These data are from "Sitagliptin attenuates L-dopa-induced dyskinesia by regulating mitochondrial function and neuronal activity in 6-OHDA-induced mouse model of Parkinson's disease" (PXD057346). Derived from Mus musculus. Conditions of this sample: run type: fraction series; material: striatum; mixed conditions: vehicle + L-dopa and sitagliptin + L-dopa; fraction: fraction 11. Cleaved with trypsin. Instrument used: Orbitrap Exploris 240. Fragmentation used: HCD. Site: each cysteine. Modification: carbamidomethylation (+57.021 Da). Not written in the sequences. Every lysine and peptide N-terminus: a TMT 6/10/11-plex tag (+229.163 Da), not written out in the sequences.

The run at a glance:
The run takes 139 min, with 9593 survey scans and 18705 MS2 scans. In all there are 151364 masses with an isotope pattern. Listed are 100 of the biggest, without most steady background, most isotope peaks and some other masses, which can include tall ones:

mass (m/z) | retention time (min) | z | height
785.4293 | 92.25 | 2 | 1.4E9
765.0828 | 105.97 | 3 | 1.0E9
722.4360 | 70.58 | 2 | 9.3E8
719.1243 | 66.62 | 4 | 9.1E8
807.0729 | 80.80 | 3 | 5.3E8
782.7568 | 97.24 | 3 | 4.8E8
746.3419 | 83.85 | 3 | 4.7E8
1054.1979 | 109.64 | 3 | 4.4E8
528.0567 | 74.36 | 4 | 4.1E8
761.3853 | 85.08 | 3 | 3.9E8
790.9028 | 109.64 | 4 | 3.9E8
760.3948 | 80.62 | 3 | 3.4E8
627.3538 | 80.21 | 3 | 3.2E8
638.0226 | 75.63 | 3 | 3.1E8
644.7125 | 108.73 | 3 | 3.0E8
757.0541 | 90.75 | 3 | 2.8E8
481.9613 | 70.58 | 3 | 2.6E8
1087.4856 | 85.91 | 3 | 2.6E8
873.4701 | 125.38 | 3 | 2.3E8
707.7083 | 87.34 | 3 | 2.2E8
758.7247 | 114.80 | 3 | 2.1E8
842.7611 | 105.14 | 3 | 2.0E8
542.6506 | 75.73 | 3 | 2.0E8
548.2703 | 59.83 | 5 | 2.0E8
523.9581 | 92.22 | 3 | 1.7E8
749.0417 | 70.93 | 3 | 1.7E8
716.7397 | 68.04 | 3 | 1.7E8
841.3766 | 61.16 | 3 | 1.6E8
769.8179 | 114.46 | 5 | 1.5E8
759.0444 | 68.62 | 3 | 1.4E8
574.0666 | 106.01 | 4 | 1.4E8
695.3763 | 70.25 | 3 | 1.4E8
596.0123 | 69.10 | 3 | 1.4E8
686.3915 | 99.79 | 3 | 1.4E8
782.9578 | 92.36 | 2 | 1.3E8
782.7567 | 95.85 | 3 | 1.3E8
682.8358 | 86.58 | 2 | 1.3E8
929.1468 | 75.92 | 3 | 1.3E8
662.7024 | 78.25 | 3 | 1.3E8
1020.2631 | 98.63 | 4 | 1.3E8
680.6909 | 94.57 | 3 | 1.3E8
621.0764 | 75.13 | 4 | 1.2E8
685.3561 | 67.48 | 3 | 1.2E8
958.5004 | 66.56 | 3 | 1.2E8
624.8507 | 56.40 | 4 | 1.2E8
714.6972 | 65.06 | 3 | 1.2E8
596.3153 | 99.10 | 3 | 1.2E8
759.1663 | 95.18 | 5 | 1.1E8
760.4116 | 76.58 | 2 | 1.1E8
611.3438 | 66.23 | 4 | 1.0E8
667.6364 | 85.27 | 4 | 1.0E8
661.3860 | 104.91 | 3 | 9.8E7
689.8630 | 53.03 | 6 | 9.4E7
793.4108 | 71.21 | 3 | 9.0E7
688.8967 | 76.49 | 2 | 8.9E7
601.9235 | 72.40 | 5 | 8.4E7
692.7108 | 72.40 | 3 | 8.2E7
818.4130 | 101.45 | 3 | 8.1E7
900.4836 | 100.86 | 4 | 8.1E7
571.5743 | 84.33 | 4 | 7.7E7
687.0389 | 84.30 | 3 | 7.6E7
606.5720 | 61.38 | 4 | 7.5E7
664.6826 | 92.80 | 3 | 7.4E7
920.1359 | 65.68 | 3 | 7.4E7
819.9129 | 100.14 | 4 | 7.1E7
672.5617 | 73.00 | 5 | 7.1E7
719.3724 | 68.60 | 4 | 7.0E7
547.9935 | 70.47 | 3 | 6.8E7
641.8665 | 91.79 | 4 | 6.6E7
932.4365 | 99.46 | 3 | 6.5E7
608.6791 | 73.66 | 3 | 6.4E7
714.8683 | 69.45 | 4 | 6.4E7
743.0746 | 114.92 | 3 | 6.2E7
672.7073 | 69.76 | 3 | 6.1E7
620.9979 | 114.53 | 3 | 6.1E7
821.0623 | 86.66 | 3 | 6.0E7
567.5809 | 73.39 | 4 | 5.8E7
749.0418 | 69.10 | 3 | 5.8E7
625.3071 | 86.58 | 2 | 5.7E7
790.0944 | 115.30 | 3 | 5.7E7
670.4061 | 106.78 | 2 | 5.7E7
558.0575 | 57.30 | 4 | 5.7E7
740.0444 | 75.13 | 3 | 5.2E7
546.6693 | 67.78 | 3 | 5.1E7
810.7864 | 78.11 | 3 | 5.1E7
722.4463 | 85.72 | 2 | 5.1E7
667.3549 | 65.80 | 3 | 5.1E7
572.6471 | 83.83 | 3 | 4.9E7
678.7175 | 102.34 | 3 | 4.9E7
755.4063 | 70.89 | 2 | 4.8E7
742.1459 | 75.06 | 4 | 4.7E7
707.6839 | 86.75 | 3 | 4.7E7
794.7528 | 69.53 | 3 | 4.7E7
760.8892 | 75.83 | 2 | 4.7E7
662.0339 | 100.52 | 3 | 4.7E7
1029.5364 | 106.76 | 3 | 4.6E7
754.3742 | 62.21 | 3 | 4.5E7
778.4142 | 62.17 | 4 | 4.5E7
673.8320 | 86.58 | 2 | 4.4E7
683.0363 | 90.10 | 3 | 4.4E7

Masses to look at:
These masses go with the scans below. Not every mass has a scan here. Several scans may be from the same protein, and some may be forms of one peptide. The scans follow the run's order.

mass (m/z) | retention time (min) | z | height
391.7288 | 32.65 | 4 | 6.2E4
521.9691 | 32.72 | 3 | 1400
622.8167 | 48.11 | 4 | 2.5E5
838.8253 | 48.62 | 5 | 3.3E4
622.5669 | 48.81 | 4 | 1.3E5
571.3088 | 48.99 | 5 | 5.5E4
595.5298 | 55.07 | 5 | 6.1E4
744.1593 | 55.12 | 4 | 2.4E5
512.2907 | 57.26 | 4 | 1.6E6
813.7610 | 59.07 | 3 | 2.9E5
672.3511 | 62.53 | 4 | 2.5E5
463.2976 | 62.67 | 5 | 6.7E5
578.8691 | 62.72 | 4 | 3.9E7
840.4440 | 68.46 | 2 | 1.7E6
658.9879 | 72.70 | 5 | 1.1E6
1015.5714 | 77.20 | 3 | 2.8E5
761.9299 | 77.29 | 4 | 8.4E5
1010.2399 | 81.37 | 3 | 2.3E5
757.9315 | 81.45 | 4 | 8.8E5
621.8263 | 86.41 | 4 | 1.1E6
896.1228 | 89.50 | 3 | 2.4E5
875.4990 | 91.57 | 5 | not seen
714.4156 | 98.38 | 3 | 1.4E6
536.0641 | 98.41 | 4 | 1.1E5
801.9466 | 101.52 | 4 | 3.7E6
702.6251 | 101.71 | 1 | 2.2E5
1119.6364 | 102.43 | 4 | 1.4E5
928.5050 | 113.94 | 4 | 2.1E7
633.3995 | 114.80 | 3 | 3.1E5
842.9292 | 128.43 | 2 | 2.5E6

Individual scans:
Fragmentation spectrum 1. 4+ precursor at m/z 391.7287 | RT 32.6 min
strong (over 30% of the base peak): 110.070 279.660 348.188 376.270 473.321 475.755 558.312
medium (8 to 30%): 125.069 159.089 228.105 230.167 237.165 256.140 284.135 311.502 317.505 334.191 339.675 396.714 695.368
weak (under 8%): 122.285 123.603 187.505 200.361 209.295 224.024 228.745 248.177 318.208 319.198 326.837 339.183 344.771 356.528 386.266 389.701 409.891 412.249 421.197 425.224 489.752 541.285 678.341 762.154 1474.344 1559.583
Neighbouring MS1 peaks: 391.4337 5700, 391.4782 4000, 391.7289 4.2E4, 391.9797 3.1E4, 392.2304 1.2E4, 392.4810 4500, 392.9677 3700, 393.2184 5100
Ions assigned: 376.270 y1; 473.321 y2; 237.165 y2 2+; 386.266 b1; 558.312 b3; 279.660 b3 2+; 695.368 b4; 348.188 b4 2+; 396.714 b5 2+; 489.752 b6 2+; 326.837 b6 3+; 541.285 b3-NH3; 678.341 b4-NH3; 339.183 b4-H2O 2+; 339.675 b4-NH3 2+; 256.140 internal-PW-CO; 284.135 internal-PW; 110.070 Imm-H; 159.089 Imm-W; 230.167 tag ion
Proposed sequence: RGDHPWIPK (firm)
Source protein: Microtubule-associated protein 6 (Map6, Q7TSJ2)

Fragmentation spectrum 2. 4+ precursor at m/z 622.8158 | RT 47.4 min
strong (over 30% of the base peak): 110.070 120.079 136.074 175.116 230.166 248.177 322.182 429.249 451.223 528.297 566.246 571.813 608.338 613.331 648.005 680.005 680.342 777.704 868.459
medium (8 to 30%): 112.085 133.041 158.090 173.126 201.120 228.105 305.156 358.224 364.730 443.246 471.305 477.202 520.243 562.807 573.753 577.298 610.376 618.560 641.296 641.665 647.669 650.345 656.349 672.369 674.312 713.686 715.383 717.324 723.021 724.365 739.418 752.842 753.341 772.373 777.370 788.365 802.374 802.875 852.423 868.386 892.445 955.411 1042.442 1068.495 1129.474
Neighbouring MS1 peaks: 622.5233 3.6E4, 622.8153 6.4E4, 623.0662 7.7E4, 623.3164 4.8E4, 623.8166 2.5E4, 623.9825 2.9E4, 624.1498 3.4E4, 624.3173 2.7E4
Ions assigned: 175.116 y1; 322.182 y2; 451.223 y3; 566.246 y4; 573.753 y9 2+; 717.324 y12 2+; 752.842 y13 2+; 802.374 y14 2+; 358.224 b1; 471.305 b2; 443.246 b5 2+; 528.297 b7 2+; 571.813 b8 2+; 715.383 b11 2+; 641.665 b15 3+; 680.005 b16 3+; 723.021 b17 3+; 158.090 y1-NH3; 305.156 y2-NH3; 868.386 y6-NH3; 955.411 y7-NH3; 1042.442 y8-NH3; 1129.474 y9-NH3; 610.376 b3-NH3; 739.418 b4-NH3; 868.459 b5-NH3; 562.807 b8-H2O 2+; 613.331 b9-H2O 2+; 618.560 p-NH3 4+; 173.126 internal-TV-CO; 201.120 internal-TV; 112.085 Imm-R-NH3; 120.079 Imm-F; 136.074 Imm-Y; 230.166 tag ion; 680.342 b16 3+ 13C; 753.341 y13 2+ 13C; 802.875 y14 2+ 13C
Proposed sequence: QIREEVASTVSSSYRN(deam)EFR (firm)
Source protein: Microtubule-associated protein 6 (Map6, Q7TSJ2)

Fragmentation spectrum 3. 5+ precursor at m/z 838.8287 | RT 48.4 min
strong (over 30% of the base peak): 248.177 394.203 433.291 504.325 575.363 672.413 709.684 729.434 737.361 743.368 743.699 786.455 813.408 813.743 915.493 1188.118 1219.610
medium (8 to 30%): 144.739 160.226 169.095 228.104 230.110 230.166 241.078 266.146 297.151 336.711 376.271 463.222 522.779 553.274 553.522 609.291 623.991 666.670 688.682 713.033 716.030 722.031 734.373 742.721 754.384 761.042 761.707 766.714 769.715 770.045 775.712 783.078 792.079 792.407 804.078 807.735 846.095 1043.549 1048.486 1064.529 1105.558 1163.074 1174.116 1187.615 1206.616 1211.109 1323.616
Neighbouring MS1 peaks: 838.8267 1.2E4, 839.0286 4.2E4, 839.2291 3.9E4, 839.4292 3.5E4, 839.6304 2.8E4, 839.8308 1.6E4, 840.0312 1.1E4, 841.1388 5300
Ions assigned: 376.271 y1; 433.291 y2; 504.325 y3; 575.363 y4; 672.413 y5; 336.711 y5 2+; 729.434 y6; 786.455 y7; 915.493 y8; 266.146 internal-PPA; 297.151 internal-GPAA; 230.166 tag ion
Proposed sequence: AGPAWMVTRSEGHEEKPLPPAQ(deam)SQTQEGGPAAGK selected as M+2 (speculative) / AGPAWMVTRSEGHEEKPLPPAQSQ(deam)TQEGGPAAGK selected as M+2 (speculative) / AGPAWMVTRSEGHEEKPLPPAQSQTQEGGPAAGK selected as M+3 (speculative) / AGPAWMVTRSEGHEEKPLPPAQSQTQ(deam)EGGPAAGK selected as M+2 (speculative)
Source protein: Microtubule-associated protein 6 (Map6, Q7TSJ2)

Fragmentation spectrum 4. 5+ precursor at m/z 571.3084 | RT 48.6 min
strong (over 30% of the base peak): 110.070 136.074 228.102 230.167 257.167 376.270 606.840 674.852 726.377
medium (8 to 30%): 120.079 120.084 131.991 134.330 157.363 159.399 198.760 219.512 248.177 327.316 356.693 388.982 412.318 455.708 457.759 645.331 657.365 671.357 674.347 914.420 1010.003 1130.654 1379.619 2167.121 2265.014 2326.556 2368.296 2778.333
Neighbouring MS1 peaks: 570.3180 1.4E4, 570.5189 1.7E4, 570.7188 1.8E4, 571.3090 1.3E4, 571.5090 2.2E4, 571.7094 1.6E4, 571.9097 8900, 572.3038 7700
Ions assigned: 376.270 y1; 257.167 y2 2+; 645.331 b4; 457.759 b6 2+; 606.840 b9 2+; 671.357 b10 2+; 726.377 b15 3+; 110.070 Imm-H; 136.074 Imm-Y; 230.167 tag ion
Proposed sequence: TNAEIRAINEAYKEDYHK (good)
Source protein: Annexin A6 (Anxa6, P14824)

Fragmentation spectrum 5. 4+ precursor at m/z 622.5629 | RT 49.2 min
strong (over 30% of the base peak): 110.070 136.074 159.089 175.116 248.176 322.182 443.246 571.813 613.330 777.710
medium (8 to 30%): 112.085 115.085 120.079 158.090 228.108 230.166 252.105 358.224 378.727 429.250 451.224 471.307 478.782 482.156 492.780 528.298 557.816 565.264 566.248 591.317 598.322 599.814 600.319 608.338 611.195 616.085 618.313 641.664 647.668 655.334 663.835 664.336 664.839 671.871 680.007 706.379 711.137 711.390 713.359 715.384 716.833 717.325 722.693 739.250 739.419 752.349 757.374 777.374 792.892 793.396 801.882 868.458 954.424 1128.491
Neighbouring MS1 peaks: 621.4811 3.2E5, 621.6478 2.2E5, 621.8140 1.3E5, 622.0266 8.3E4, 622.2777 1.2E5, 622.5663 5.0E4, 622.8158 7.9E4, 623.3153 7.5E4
Relative to scan 2, the neutral mass is about 1.01 Da lighter. Shared peaks include that scan's b5 2+, b7 2+, b8 2+, b11 2+, b15 3+, y1, y2 and y3. Shifted by that mass, divided by the ion's charge: that scan's b17 3+ to 722.693, y12 2+ to 716.833, y13 2+ to 752.349, y14 2+ to 801.882.
Ions assigned: 175.116 y1; 322.182 y2; 451.224 y3; 565.264 y4; 716.833 y12 2+; 752.349 y13 2+; 801.882 y14 2+; 358.224 b1; 471.307 b2; 378.727 b4 2+; 443.246 b5 2+; 492.780 b6 2+; 528.298 b7 2+; 571.813 b8 2+; 671.871 b10 2+; 715.384 b11 2+; 641.664 b15 3+; 722.693 b17 3+; 158.090 y1-NH3; 954.424 y7-NH3; 1128.491 y9-NH3; 739.419 b4-NH3; 868.458 b5-NH3; 613.330 b9-H2O 2+; 706.379 b11-H2O 2+; 618.313 p-NH3 4+; 112.085 Imm-R-NH3; 120.079 Imm-F; 136.074 Imm-Y; 230.166 tag ion
Proposed sequence: QIREEVASTVSSSYRNEFR (good)
Source protein: Microtubule-associated protein 6 (Map6, Q7TSJ2)

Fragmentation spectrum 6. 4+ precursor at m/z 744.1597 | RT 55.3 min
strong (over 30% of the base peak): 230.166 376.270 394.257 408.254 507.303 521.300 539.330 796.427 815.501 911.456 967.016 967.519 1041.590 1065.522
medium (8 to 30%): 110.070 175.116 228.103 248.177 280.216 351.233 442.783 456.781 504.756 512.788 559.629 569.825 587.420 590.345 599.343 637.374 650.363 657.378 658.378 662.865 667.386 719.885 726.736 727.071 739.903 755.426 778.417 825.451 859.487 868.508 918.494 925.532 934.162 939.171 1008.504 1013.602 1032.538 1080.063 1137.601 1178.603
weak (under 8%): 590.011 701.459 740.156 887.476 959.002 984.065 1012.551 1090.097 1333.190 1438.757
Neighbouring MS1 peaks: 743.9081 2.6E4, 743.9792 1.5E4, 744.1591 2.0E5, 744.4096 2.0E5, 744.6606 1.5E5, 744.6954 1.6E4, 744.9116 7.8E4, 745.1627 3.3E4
Ions assigned: 376.270 y1; 539.330 y2; 667.386 y3; 796.427 y4; 911.456 y5; 1008.504 y6; 504.756 y6 2+; 1065.522 y7; 1178.603 y8; 825.451 y10 2+; 918.494 y11 2+; 967.016 y12 2+; 1080.063 y14 2+; 587.420 b1; 701.459 b2; 351.233 b2 2+; 815.501 b3; 408.254 b3 2+; 456.781 b4 2+; 1041.590 b5; 521.300 b5 2+; 569.825 b6 2+; 662.865 b7 2+; 1438.757 b8; 719.885 b8 2+; 599.343 b9 3+; 726.736 b13 3+; 650.363 y3-NH3; 778.417 y4-H2O; 512.788 b5-NH3 2+; 1013.602 a5; 739.903 p-NH3 4+; 658.378 internal-WNK; 755.426 internal-PWNK; 868.508 internal-PWNKL; 925.532 internal-PWNKLG; 230.166 tag ion; 727.071 b13 3+ 13C; 740.156 p-NH3 4+ 13C; 967.519 y12 2+ 13C
Proposed sequence: KNNPEPWNKLGPN(deam)EQYK (firm)
Source protein: Cytochrome c oxidase subunit NDUFA4 (Ndufa4, Q62425)

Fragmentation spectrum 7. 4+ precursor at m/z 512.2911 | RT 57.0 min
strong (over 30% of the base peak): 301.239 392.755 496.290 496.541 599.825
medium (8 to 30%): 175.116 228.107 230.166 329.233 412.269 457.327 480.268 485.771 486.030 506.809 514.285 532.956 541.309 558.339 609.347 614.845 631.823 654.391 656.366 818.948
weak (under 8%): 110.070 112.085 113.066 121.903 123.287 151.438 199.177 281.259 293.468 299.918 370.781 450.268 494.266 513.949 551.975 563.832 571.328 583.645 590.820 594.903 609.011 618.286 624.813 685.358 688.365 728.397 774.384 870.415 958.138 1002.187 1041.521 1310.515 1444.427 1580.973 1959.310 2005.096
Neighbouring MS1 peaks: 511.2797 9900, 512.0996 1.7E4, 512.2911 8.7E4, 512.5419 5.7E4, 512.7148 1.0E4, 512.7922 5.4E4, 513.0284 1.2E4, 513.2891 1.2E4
Ions assigned: 175.116 y1; 558.339 y4; 392.755 y6 2+; 450.268 y7 2+; 506.809 y8 2+; 571.328 y9 2+; 614.845 y10 2+; 329.233 b1; 631.823 b9 2+; 688.365 b10 2+; 541.309 y4-NH3; 654.391 y5-NH3; 412.269 b2-CH4SO; 301.239 a1; 496.290 p-CH4SO 4+; 112.085 Imm-R-NH3; 230.166 tag ion; 496.541 p-CH4SO 4+ 13C
Proposed sequence: VM(ox)VSRSEIDLLNIRR (firm)
Source protein: Annexin A6 (Anxa6, P14824)

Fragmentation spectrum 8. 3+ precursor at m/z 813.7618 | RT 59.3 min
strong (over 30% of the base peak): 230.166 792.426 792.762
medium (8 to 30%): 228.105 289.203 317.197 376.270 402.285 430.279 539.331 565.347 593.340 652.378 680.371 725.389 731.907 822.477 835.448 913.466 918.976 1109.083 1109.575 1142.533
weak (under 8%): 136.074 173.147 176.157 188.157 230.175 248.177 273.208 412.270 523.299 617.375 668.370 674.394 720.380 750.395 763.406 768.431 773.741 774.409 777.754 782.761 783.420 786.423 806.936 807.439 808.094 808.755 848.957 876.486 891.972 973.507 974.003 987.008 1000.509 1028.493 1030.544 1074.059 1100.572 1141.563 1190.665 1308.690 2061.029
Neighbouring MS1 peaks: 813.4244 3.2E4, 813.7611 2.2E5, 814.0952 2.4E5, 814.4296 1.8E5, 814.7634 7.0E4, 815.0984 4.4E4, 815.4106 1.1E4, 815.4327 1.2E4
Ions assigned: 376.270 y1; 539.331 y2; 668.370 y3; 725.389 y4; 913.466 y6; 1028.493 y7; 1142.533 y8; 750.395 y9 2+; 806.936 y10 2+; 317.197 b1; 430.279 b2; 593.340 b3; 680.371 b4; 412.270 b2-H2O; 763.406 b5-CH4SO; 876.486 b6-CH4SO; 289.203 a1; 402.285 a2; 565.347 a3; 652.378 a4; 792.426 p-CH4SO 3+; 136.074 Imm-Y; 230.166 tag ion; 792.762 p-CH4SO 3+ 13C; 807.439 y10 2+ 13C
Proposed sequence: SLYSM(ox)IKNDTSGEYK (firm)
Source protein: Annexin A6 (Anxa6, P14824)

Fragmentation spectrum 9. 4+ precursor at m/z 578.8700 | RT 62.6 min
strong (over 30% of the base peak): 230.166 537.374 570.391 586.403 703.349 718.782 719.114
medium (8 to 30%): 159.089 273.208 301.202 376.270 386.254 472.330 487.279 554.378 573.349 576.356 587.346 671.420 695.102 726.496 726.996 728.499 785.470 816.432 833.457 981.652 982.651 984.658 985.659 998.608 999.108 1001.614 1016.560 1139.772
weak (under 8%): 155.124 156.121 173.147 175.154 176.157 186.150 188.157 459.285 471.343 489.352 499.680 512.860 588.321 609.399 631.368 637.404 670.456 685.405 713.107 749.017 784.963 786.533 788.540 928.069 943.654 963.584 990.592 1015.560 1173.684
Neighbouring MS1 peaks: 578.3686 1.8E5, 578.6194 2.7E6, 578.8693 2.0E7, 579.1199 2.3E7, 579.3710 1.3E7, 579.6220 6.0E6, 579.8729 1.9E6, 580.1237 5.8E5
Ions assigned: 376.270 y1; 489.352 y2; 586.403 y3; 943.654 y4; 472.330 y4 2+; 1139.772 y6; 570.391 y6 2+; 749.017 y7 2+; 499.680 y7 3+; 537.374 y8 3+; 609.399 y10 3+; 671.420 y11 3+; 301.202 b1; 487.279 b2; 588.321 b3; 703.349 b4; 816.432 b5; 1173.684 b6; 587.346 b6 2+; 685.405 b8 2+; 576.356 b9 3+; 471.343 y2-H2O; 273.208 a1; 459.285 a2; 554.378 internal-KPV; 159.089 Imm-W; 230.166 tag ion
Proposed sequence: AWTDIKPVKPIK (firm)
Source protein: Microtubule-associated protein 6 (Map6, Q7TSJ2)

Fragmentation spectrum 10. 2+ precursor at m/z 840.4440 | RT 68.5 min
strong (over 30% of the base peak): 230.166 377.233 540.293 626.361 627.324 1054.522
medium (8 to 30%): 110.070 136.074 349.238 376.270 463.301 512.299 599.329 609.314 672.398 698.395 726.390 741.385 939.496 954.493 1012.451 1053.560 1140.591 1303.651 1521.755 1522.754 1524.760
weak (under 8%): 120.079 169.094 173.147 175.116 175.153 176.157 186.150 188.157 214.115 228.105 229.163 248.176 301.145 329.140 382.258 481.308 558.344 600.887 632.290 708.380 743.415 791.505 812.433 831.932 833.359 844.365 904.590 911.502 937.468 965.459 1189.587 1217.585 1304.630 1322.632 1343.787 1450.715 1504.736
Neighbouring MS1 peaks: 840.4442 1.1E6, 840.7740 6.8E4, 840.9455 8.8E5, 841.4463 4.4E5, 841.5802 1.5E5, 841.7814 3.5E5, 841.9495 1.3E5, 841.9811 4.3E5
Ions assigned: 376.270 y1; 463.301 y2; 626.361 y3; 741.385 y4; 954.493 y6; 1053.560 y7; 1140.591 y8; 1303.651 y9; 377.233 b1; 540.293 b2; 627.324 b3; 726.390 b4; 939.496 b6; 1054.522 b7; 1217.585 b8; 937.468 y6-NH3; 609.314 b3-H2O; 708.380 b4-H2O; 349.238 a1; 512.299 a2; 599.329 a3; 698.395 a4; 911.502 a6; 1189.587 a8; 831.932 p-NH3 2+; 214.115 internal-VN; 301.145 internal-SVN; 329.140 internal-NVD; 120.079 Imm-F; 136.074 Imm-Y; 230.166 tag ion
Proposed sequence: FYSVNVDYSK (firm)
Source protein: Cytochrome c oxidase subunit NDUFA4 (Ndufa4, Q62425)

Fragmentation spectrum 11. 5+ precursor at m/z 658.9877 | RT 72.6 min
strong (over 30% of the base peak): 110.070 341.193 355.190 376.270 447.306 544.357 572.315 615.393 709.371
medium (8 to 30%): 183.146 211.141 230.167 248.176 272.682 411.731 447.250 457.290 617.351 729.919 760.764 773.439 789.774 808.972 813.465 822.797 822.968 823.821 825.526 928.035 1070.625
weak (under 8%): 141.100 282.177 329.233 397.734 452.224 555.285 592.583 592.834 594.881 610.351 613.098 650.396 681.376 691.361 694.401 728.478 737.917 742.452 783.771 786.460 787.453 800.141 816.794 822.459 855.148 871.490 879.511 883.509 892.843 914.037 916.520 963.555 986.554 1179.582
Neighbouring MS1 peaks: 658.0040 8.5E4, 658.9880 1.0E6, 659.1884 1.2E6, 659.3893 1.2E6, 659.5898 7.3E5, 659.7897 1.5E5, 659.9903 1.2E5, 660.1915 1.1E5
Ions assigned: 376.270 y1; 447.306 y2; 544.357 y3; 272.682 y3 2+; 615.393 y4; 728.478 y5; 825.526 y6; 742.452 y10 2+; 800.141 y16 3+; 823.821 y17 3+; 329.233 b1; 457.290 b2; 572.315 b3; 709.371 b4; 355.190 b4 2+; 822.459 b5; 411.731 b5 2+; 447.250 b6 2+; 555.285 b8 2+; 760.764 b14 3+; 789.774 b15 3+; 822.797 b16 3+; 855.148 b17 3+; 892.843 b18 3+; 916.520 b19 3+; 691.361 b4-H2O; 681.376 a4; 183.146 internal-PL-CO; 211.141 internal-PL; 282.177 internal-PLA; 110.070 Imm-H; 230.167 tag ion
Proposed sequence: VQDHIASELLKN(deam)KDSVPLAPAK (fair) / VQDHIASELLKNKDSVPLAPAK selected as M+1 (speculative)
Source protein: Microtubule-associated protein 6 (Map6, Q7TSJ2)

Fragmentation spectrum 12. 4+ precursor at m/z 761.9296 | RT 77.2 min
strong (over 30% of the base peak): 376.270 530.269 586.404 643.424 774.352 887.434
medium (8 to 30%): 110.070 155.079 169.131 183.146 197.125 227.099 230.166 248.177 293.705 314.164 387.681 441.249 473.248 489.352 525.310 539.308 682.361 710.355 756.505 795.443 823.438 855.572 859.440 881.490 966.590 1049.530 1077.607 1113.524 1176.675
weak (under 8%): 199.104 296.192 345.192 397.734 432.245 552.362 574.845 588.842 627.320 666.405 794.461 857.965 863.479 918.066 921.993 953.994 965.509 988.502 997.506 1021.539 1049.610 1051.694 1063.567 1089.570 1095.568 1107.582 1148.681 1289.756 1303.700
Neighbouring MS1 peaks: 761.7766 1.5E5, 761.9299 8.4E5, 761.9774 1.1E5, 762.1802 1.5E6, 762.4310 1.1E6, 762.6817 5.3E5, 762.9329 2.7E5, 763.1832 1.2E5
Ions assigned: 376.270 y1; 489.352 y2; 586.404 y3; 293.705 y3 2+; 643.424 y4; 756.505 y5; 855.572 y6; 1051.694 y8; 918.066 y13 2+; 966.590 y14 2+; 345.192 b1; 473.248 b2; 530.269 b3; 627.320 b4; 774.352 b5; 887.434 b6; 1113.524 b8; 953.994 b13 2+; 997.506 b14 2+; 1095.568 b16 2+; 710.355 b5-CH4SO; 823.438 b6-CH4SO; 1049.530 b8-CH4SO; 988.502 b14-H2O 2+; 859.440 a6; 155.079 internal-GP; 169.131 internal-PV-CO; 197.125 internal-PV; 199.104 internal-PE-CO; 227.099 internal-PE; 296.192 internal-PVV; 552.362 internal-PPK; 666.405 internal-PPKN; 794.461 internal-PPKNQ; 881.490 internal-PPKNQS; 230.166 tag ion
Proposed sequence: DQGPM(ox)LPEPPKNQSPVVLGPIK (firm)
Source protein: Microtubule-associated protein 6 (Map6, Q7TSJ2)

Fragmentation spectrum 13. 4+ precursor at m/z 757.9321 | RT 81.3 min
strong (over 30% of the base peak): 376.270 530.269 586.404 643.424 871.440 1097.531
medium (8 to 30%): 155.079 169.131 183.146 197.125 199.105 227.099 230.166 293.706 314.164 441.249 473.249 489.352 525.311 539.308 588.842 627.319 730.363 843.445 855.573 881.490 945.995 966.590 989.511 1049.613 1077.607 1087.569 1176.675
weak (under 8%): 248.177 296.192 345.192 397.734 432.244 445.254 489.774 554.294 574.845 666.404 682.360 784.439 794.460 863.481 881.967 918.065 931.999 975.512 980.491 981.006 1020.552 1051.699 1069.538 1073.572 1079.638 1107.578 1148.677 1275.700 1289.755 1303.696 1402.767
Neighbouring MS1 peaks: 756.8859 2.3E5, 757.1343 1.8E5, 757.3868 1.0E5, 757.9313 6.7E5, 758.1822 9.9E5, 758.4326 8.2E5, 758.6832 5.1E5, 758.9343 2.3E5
Compared with scan 12, the neutral mass is about 15.99 Da lighter. Recurring here: scan 12's y2, y3, y3 2+, y4, y6, y8, y13 2+ and y14 2+. Shifted by that mass, divided by the ion's charge: that scan's b6 to 871.440, b8 to 1097.531, b13 2+ to 945.995, b14 2+ to 989.511, b16 2+ to 1087.569.
Ions assigned: 376.270 y1; 489.352 y2; 586.404 y3; 293.706 y3 2+; 643.424 y4; 855.573 y6; 1051.699 y8; 918.065 y13 2+; 966.590 y14 2+; 1079.638 y16 2+; 345.192 b1; 473.249 b2; 530.269 b3; 627.319 b4; 871.440 b6; 1097.531 b8; 881.967 b12 2+; 945.995 b13 2+; 989.511 b14 2+; 1087.569 b16 2+; 981.006 b14-NH3 2+; 445.254 a2; 843.445 a6; 1069.538 a8; 155.079 internal-GP; 169.131 internal-PV-CO; 197.125 internal-PV; 199.105 internal-PE-CO; 227.099 internal-PE; 296.192 internal-PVV; 666.404 internal-PPKN; 784.439 internal-PKNQS; 794.460 internal-PPKNQ; 881.490 internal-PPKNQS; 230.166 tag ion
Proposed sequence: DQGPMLPEPPKNQSPVVLGPIK (firm)
Source protein: Microtubule-associated protein 6 (Map6, Q7TSJ2)

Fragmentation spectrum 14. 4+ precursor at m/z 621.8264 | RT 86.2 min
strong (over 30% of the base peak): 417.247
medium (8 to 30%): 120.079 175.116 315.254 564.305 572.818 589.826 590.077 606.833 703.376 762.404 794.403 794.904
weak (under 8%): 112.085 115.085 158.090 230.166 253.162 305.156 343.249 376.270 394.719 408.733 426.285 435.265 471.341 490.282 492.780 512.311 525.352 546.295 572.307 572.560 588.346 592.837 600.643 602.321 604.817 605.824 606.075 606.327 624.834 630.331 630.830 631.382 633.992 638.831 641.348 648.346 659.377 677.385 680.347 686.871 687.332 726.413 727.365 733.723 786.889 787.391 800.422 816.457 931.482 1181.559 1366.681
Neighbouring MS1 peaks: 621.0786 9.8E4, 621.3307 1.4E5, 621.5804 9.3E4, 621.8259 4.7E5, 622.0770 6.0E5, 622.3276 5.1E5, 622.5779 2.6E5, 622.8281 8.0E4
Ions assigned: 175.116 y1; 435.265 y3; 564.305 y4; 417.247 y6 2+; 604.817 y9 2+; 343.249 b1; 490.282 b2; 638.831 b9 2+; 158.090 y1-NH3; 305.156 y2-NH3; 546.295 y4-H2O; 703.376 y5-NH3; 816.457 y6-NH3; 408.733 y6-NH3 2+; 931.482 y7-NH3; 572.818 y9-CH4SO 2+; 426.285 b2-CH4SO; 525.352 b3-CH4SO; 315.254 a1; 605.824 p-CH4SO 4+; 512.311 internal-IREI; 112.085 Imm-R-NH3; 120.079 Imm-F; 230.166 tag ion; 606.075 p-CH4SO 4+ 13C; 606.327 p-CH4SO 4+ 13C2
Proposed sequence: IM(ox)VSRSELDM(ox)LDIREIFR (good)
Source protein: Annexin A6 (Anxa6, P14824)

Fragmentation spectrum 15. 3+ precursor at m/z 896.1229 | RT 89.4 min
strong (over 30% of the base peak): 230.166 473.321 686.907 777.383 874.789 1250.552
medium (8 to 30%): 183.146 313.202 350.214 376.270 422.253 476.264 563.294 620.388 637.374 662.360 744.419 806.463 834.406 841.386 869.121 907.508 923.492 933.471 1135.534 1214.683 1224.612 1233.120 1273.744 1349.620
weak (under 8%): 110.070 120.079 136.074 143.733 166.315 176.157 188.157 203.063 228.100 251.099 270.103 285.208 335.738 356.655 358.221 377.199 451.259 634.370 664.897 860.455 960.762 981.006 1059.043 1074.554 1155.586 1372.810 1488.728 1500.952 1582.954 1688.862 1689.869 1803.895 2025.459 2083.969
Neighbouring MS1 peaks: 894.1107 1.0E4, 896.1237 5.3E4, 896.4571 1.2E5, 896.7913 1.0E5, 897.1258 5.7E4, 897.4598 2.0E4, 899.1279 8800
Ions assigned: 376.270 y1; 473.321 y2; 620.388 y3; 806.463 y4; 907.508 y5; 1273.744 y8; 637.374 y8 2+; 1372.810 y9; 686.907 y9 2+; 744.419 y10 2+; 923.492 y14 2+; 981.006 y15 2+; 1155.586 y18 2+; 377.199 b1; 841.386 b5; 476.264 b2-CH4SO; 563.294 b3-CH4SO; 662.360 b4-CH4SO; 777.383 b5-CH4SO; 834.406 b6-CH4SO; 933.471 b7-CH4SO; 1135.534 b9-CH4SO; 1250.552 b10-CH4SO; 1349.620 b11-CH4SO; 874.789 p-CH4SO 3+; 120.079 Imm-F; 136.074 Imm-Y; 230.166 tag ion
Proposed sequence: M(ox)YSVDGVSDDVPIRTWFPK (firm)
Source protein: NMDA receptor synaptonuclear signaling and neuronal migration factor (Nsmf, Q99NF2)

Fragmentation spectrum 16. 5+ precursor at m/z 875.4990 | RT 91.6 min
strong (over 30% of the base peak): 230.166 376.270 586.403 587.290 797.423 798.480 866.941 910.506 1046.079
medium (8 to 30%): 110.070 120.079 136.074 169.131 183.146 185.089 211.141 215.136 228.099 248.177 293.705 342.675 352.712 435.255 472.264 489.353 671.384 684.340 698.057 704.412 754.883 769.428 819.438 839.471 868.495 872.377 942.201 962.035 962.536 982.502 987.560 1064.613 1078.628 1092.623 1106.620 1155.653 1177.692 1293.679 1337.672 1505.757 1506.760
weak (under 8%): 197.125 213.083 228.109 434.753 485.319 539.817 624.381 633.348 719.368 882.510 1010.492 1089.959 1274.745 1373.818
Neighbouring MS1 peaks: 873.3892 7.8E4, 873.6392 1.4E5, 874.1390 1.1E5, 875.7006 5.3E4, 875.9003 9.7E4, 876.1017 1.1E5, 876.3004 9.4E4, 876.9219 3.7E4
Ions assigned: 376.270 y1; 489.353 y2; 586.403 y3; 293.705 y3 2+; 798.480 y5; 962.035 y14 2+; 1046.079 y16 2+; 1089.959 y25 3+; 472.264 b2; 587.290 b3; 684.340 b4; 797.423 b5; 910.506 b6; 1106.620 b8; 987.560 b14 2+; 1092.623 b16 2+; 769.428 a5; 882.510 a6; 1078.628 a8; 169.131 internal-PV-CO; 183.146 internal-PI-CO; 185.089 internal-DP-CO; 197.125 internal-PV; 211.141 internal-PI; 213.083 internal-DP; 671.384 internal-PTKD; 839.471 internal-PAPTKD; 868.495 internal-PLKGQD; 230.166 tag ion; 962.536 y14 2+ 13C
Proposed sequence: NQDPIIPVPLKGQDPLVPAPTKDQGPTAPDPLK (good)
Source protein: Microtubule-associated protein 6 (Map6, Q7TSJ2)

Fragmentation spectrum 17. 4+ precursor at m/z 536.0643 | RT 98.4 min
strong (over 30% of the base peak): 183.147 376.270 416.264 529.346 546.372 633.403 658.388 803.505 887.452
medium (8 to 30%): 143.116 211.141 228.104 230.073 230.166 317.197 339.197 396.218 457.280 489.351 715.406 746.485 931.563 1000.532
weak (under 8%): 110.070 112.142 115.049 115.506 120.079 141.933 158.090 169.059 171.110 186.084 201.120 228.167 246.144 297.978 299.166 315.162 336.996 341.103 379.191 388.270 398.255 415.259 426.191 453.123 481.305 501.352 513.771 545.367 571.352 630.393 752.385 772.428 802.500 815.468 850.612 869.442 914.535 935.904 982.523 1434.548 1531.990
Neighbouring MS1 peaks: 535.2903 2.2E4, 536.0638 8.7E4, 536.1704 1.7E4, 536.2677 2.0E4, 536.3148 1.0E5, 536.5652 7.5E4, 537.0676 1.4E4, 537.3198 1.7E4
Ions assigned: 376.270 y1; 489.351 y2; 546.372 y3; 633.403 y4; 746.485 y5; 803.505 y6; 931.563 y7; 571.352 y9 2+; 317.197 b1; 416.264 b2; 529.346 b3; 658.388 b4; 715.406 b5; 772.428 b6; 887.452 b7; 1000.532 b8; 914.535 y7-NH3; 457.280 y7-H2O 2+; 398.255 b2-H2O; 869.442 b7-H2O; 982.523 b8-H2O; 388.270 a2; 501.352 a3; 630.393 a4; 115.049 internal-GG; 143.116 internal-GL-CO; 158.090 internal-QG-CO; 171.110 internal-GL; 183.147 internal-IP-CO; 186.084 internal-QG; 201.120 internal-LS; 211.141 internal-IP; 230.073 internal-GGD; 299.166 internal-LQG; 315.162 internal-GLSG; 339.197 internal-PLQ; 396.218 internal-PLQG; 230.166 tag ion
Proposed sequence: SVLEGGDIPLQGLSGLK (firm)
Source protein: Sorbin and SH3 domain-containing protein 1 (Sorbs1, Q62417)

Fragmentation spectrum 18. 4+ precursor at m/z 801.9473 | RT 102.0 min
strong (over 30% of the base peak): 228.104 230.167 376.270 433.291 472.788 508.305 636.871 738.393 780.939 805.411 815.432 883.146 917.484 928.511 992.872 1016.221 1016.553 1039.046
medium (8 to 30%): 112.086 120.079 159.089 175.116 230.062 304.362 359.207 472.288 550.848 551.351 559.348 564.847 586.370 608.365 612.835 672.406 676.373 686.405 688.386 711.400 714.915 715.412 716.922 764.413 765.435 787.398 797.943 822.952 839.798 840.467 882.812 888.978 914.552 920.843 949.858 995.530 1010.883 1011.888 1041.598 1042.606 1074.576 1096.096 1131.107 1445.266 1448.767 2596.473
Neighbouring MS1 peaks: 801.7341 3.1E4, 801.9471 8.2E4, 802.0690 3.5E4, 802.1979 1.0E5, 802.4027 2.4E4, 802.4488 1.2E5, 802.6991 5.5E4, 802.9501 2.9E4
Ions assigned: 175.116 y1; 559.348 y5; 688.386 y6; 914.552 y8; 1074.576 y9; 780.939 y11 2+; 888.978 y13 2+; 917.484 y14 2+; 995.530 y16 2+; 1039.046 y17 2+; 1131.107 y19 2+; 359.207 b1; 472.288 b2; 472.788 b4 2+; 508.305 b5 2+; 564.847 b6 2+; 608.365 b7 2+; 636.871 b8 2+; 686.405 b9 2+; 714.915 b10 2+; 765.435 b11 2+; 822.952 b12 2+; 764.413 b15 3+; 839.798 b17 3+; 882.812 b18 3+; 1010.883 b22 3+; 586.370 internal-IKD; 112.086 Imm-R-NH3; 230.167 tag ion; 715.412 b10 2+ 13C; 883.146 b18 3+ 13C
Proposed sequence: EIKDAISGVGTDEKCLIEILASR (firm)
Source protein: Annexin A6 (Anxa6, P14824)

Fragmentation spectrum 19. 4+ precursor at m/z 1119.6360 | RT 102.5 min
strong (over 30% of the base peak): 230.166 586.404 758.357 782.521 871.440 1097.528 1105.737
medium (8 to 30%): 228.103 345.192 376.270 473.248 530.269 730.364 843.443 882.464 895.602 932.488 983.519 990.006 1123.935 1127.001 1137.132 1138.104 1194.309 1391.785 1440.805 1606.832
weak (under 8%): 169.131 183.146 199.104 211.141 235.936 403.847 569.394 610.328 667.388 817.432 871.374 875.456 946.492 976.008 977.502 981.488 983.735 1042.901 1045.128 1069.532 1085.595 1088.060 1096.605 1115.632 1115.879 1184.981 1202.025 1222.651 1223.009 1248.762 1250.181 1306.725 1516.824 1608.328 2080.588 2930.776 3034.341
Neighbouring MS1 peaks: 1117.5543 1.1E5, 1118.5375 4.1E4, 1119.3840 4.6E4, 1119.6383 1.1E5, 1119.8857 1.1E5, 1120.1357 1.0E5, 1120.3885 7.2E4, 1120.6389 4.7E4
Ions assigned: 376.270 y1; 586.404 y3; 782.521 y5; 895.602 y6; 1105.737 y8; 345.192 b1; 473.248 b2; 530.269 b3; 758.357 b5; 871.440 b6; 1097.528 b8; 882.464 b12 2+; 946.492 b13 2+; 990.006 b14 2+; 1088.060 b16 2+; 1222.651 b19 2+; 981.488 b14-NH3 2+; 730.364 a5; 843.443 a6; 1069.532 a8; 183.146 internal-LP-CO; 211.141 internal-LP; 667.388 internal-PPKN(deam); 230.166 tag ion
Proposed sequence: DQGPMLPEPPKN(deam)QSPVVLGPIKNQDPIIPVPLK selected as M+2 (good)
Source protein: Microtubule-associated protein 6 (Map6, Q7TSJ2)

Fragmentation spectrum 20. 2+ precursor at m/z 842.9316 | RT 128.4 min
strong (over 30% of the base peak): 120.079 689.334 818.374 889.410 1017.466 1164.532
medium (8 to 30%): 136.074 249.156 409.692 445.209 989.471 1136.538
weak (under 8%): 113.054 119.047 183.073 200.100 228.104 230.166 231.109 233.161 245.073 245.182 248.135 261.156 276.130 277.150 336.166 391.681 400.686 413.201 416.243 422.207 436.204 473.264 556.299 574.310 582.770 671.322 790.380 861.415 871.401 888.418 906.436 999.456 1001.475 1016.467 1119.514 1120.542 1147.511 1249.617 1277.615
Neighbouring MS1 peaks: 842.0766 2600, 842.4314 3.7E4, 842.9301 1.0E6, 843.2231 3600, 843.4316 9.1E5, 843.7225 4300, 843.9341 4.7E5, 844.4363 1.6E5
Ions assigned: 245.182 y2; 416.243 b1; 473.264 b2; 574.310 b3; 689.334 b4; 818.374 b5; 889.410 b6; 1017.466 b7; 1164.532 b8; 1277.615 b9; 556.299 b3-H2O; 671.322 b4-H2O; 871.401 b6-H2O; 999.456 b7-H2O; 1147.511 b8-NH3; 790.380 a5; 861.415 a6; 989.471 a7; 1136.538 a8; 1249.617 a9; 200.100 internal-AQ; 233.161 internal-FI-CO; 245.073 internal-DE; 248.135 internal-QF-CO; 249.156 internal-IY-CO; 261.156 internal-FI; 276.130 internal-QF; 277.150 internal-IY; 120.079 Imm-F; 136.074 Imm-Y; 230.166 tag ion
Proposed sequence: WGTDEAQFIYIL (firm)
Source protein: Annexin A6 (Anxa6, P14824)

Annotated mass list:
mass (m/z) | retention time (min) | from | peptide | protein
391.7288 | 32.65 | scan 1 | RGDHPWIPK | Map6
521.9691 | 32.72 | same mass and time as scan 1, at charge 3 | RGDHPWIPK | Map6
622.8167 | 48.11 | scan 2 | QIREEVASTVSSSYRN(deam)EFR | Map6
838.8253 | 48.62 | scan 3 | AGPAWMVTRSEGHEEKPLPPAQ(deam)SQTQEGGPAAGK selected as M+2 (uncertain) | Map6
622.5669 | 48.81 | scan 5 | QIREEVASTVSSSYRNEFR | Map6
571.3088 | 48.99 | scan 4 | TNAEIRAINEAYKEDYHK | Anxa6
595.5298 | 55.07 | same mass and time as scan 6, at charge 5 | KNNPEPWNKLGPN(deam)EQYK | Ndufa4
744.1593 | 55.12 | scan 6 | KNNPEPWNKLGPN(deam)EQYK | Ndufa4
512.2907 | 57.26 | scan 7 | VM(ox)VSRSEIDLLNIRR | Anxa6
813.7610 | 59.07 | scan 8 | SLYSM(ox)IKNDTSGEYK | Anxa6
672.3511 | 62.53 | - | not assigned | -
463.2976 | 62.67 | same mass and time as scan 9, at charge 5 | AWTDIKPVKPIK | Map6
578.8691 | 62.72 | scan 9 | AWTDIKPVKPIK | Map6
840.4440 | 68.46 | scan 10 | FYSVNVDYSK | Ndufa4
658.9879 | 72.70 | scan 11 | VQDHIASELLKN(deam)KDSVPLAPAK (uncertain) | Map6
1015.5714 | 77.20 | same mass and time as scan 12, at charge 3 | DQGPM(ox)LPEPPKNQSPVVLGPIK | Map6
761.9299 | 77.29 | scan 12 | DQGPM(ox)LPEPPKNQSPVVLGPIK | Map6
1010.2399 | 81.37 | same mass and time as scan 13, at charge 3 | DQGPMLPEPPKNQSPVVLGPIK | Map6
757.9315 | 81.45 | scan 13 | DQGPMLPEPPKNQSPVVLGPIK | Map6
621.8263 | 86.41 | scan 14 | IM(ox)VSRSELDM(ox)LDIREIFR | Anxa6
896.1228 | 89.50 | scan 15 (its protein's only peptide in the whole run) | M(ox)YSVDGVSDDVPIRTWFPK | Nsmf (rests on one peptide)
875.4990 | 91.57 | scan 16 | NQDPIIPVPLKGQDPLVPAPTKDQGPTAPDPLK | Map6
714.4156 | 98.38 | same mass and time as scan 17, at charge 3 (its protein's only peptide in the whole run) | SVLEGGDIPLQGLSGLK | Sorbs1 (rests on one peptide)
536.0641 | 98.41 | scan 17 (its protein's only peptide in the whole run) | SVLEGGDIPLQGLSGLK | Sorbs1 (rests on one peptide)
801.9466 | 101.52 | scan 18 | EIKDAISGVGTDEKCLIEILASR | Anxa6
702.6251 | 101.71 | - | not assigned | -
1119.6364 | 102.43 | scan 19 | DQGPMLPEPPKN(deam)QSPVVLGPIKNQDPIIPVPLK selected as M+2 | Map6
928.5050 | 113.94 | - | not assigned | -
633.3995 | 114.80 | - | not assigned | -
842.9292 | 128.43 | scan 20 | WGTDEAQFIYIL | Anxa6

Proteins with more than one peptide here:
- Scans 1, 2, 3, 5, 9, 11, 12, 13, 16 and 19: 8 peptides of Microtubule-associated protein 6 (Map6, Q7TSJ2). These scans cover residues 166-174, 285-318, 417-447, 663-684 and 819-873 of its 906 residues.
- Scans 4, 7, 8, 14, 18 and 20: 6 peptides of Annexin A6 (Anxa6, P14824). These scans cover residues 100-122, 192-203, 277-294, 300-314, 466-483 and 625-639 of its 673 residues.
- Scans 6 and 10: 2 peptides of Cytochrome c oxidase subunit NDUFA4 (Ndufa4, Q62425). These scans cover residues 48-74 of its 82 residues.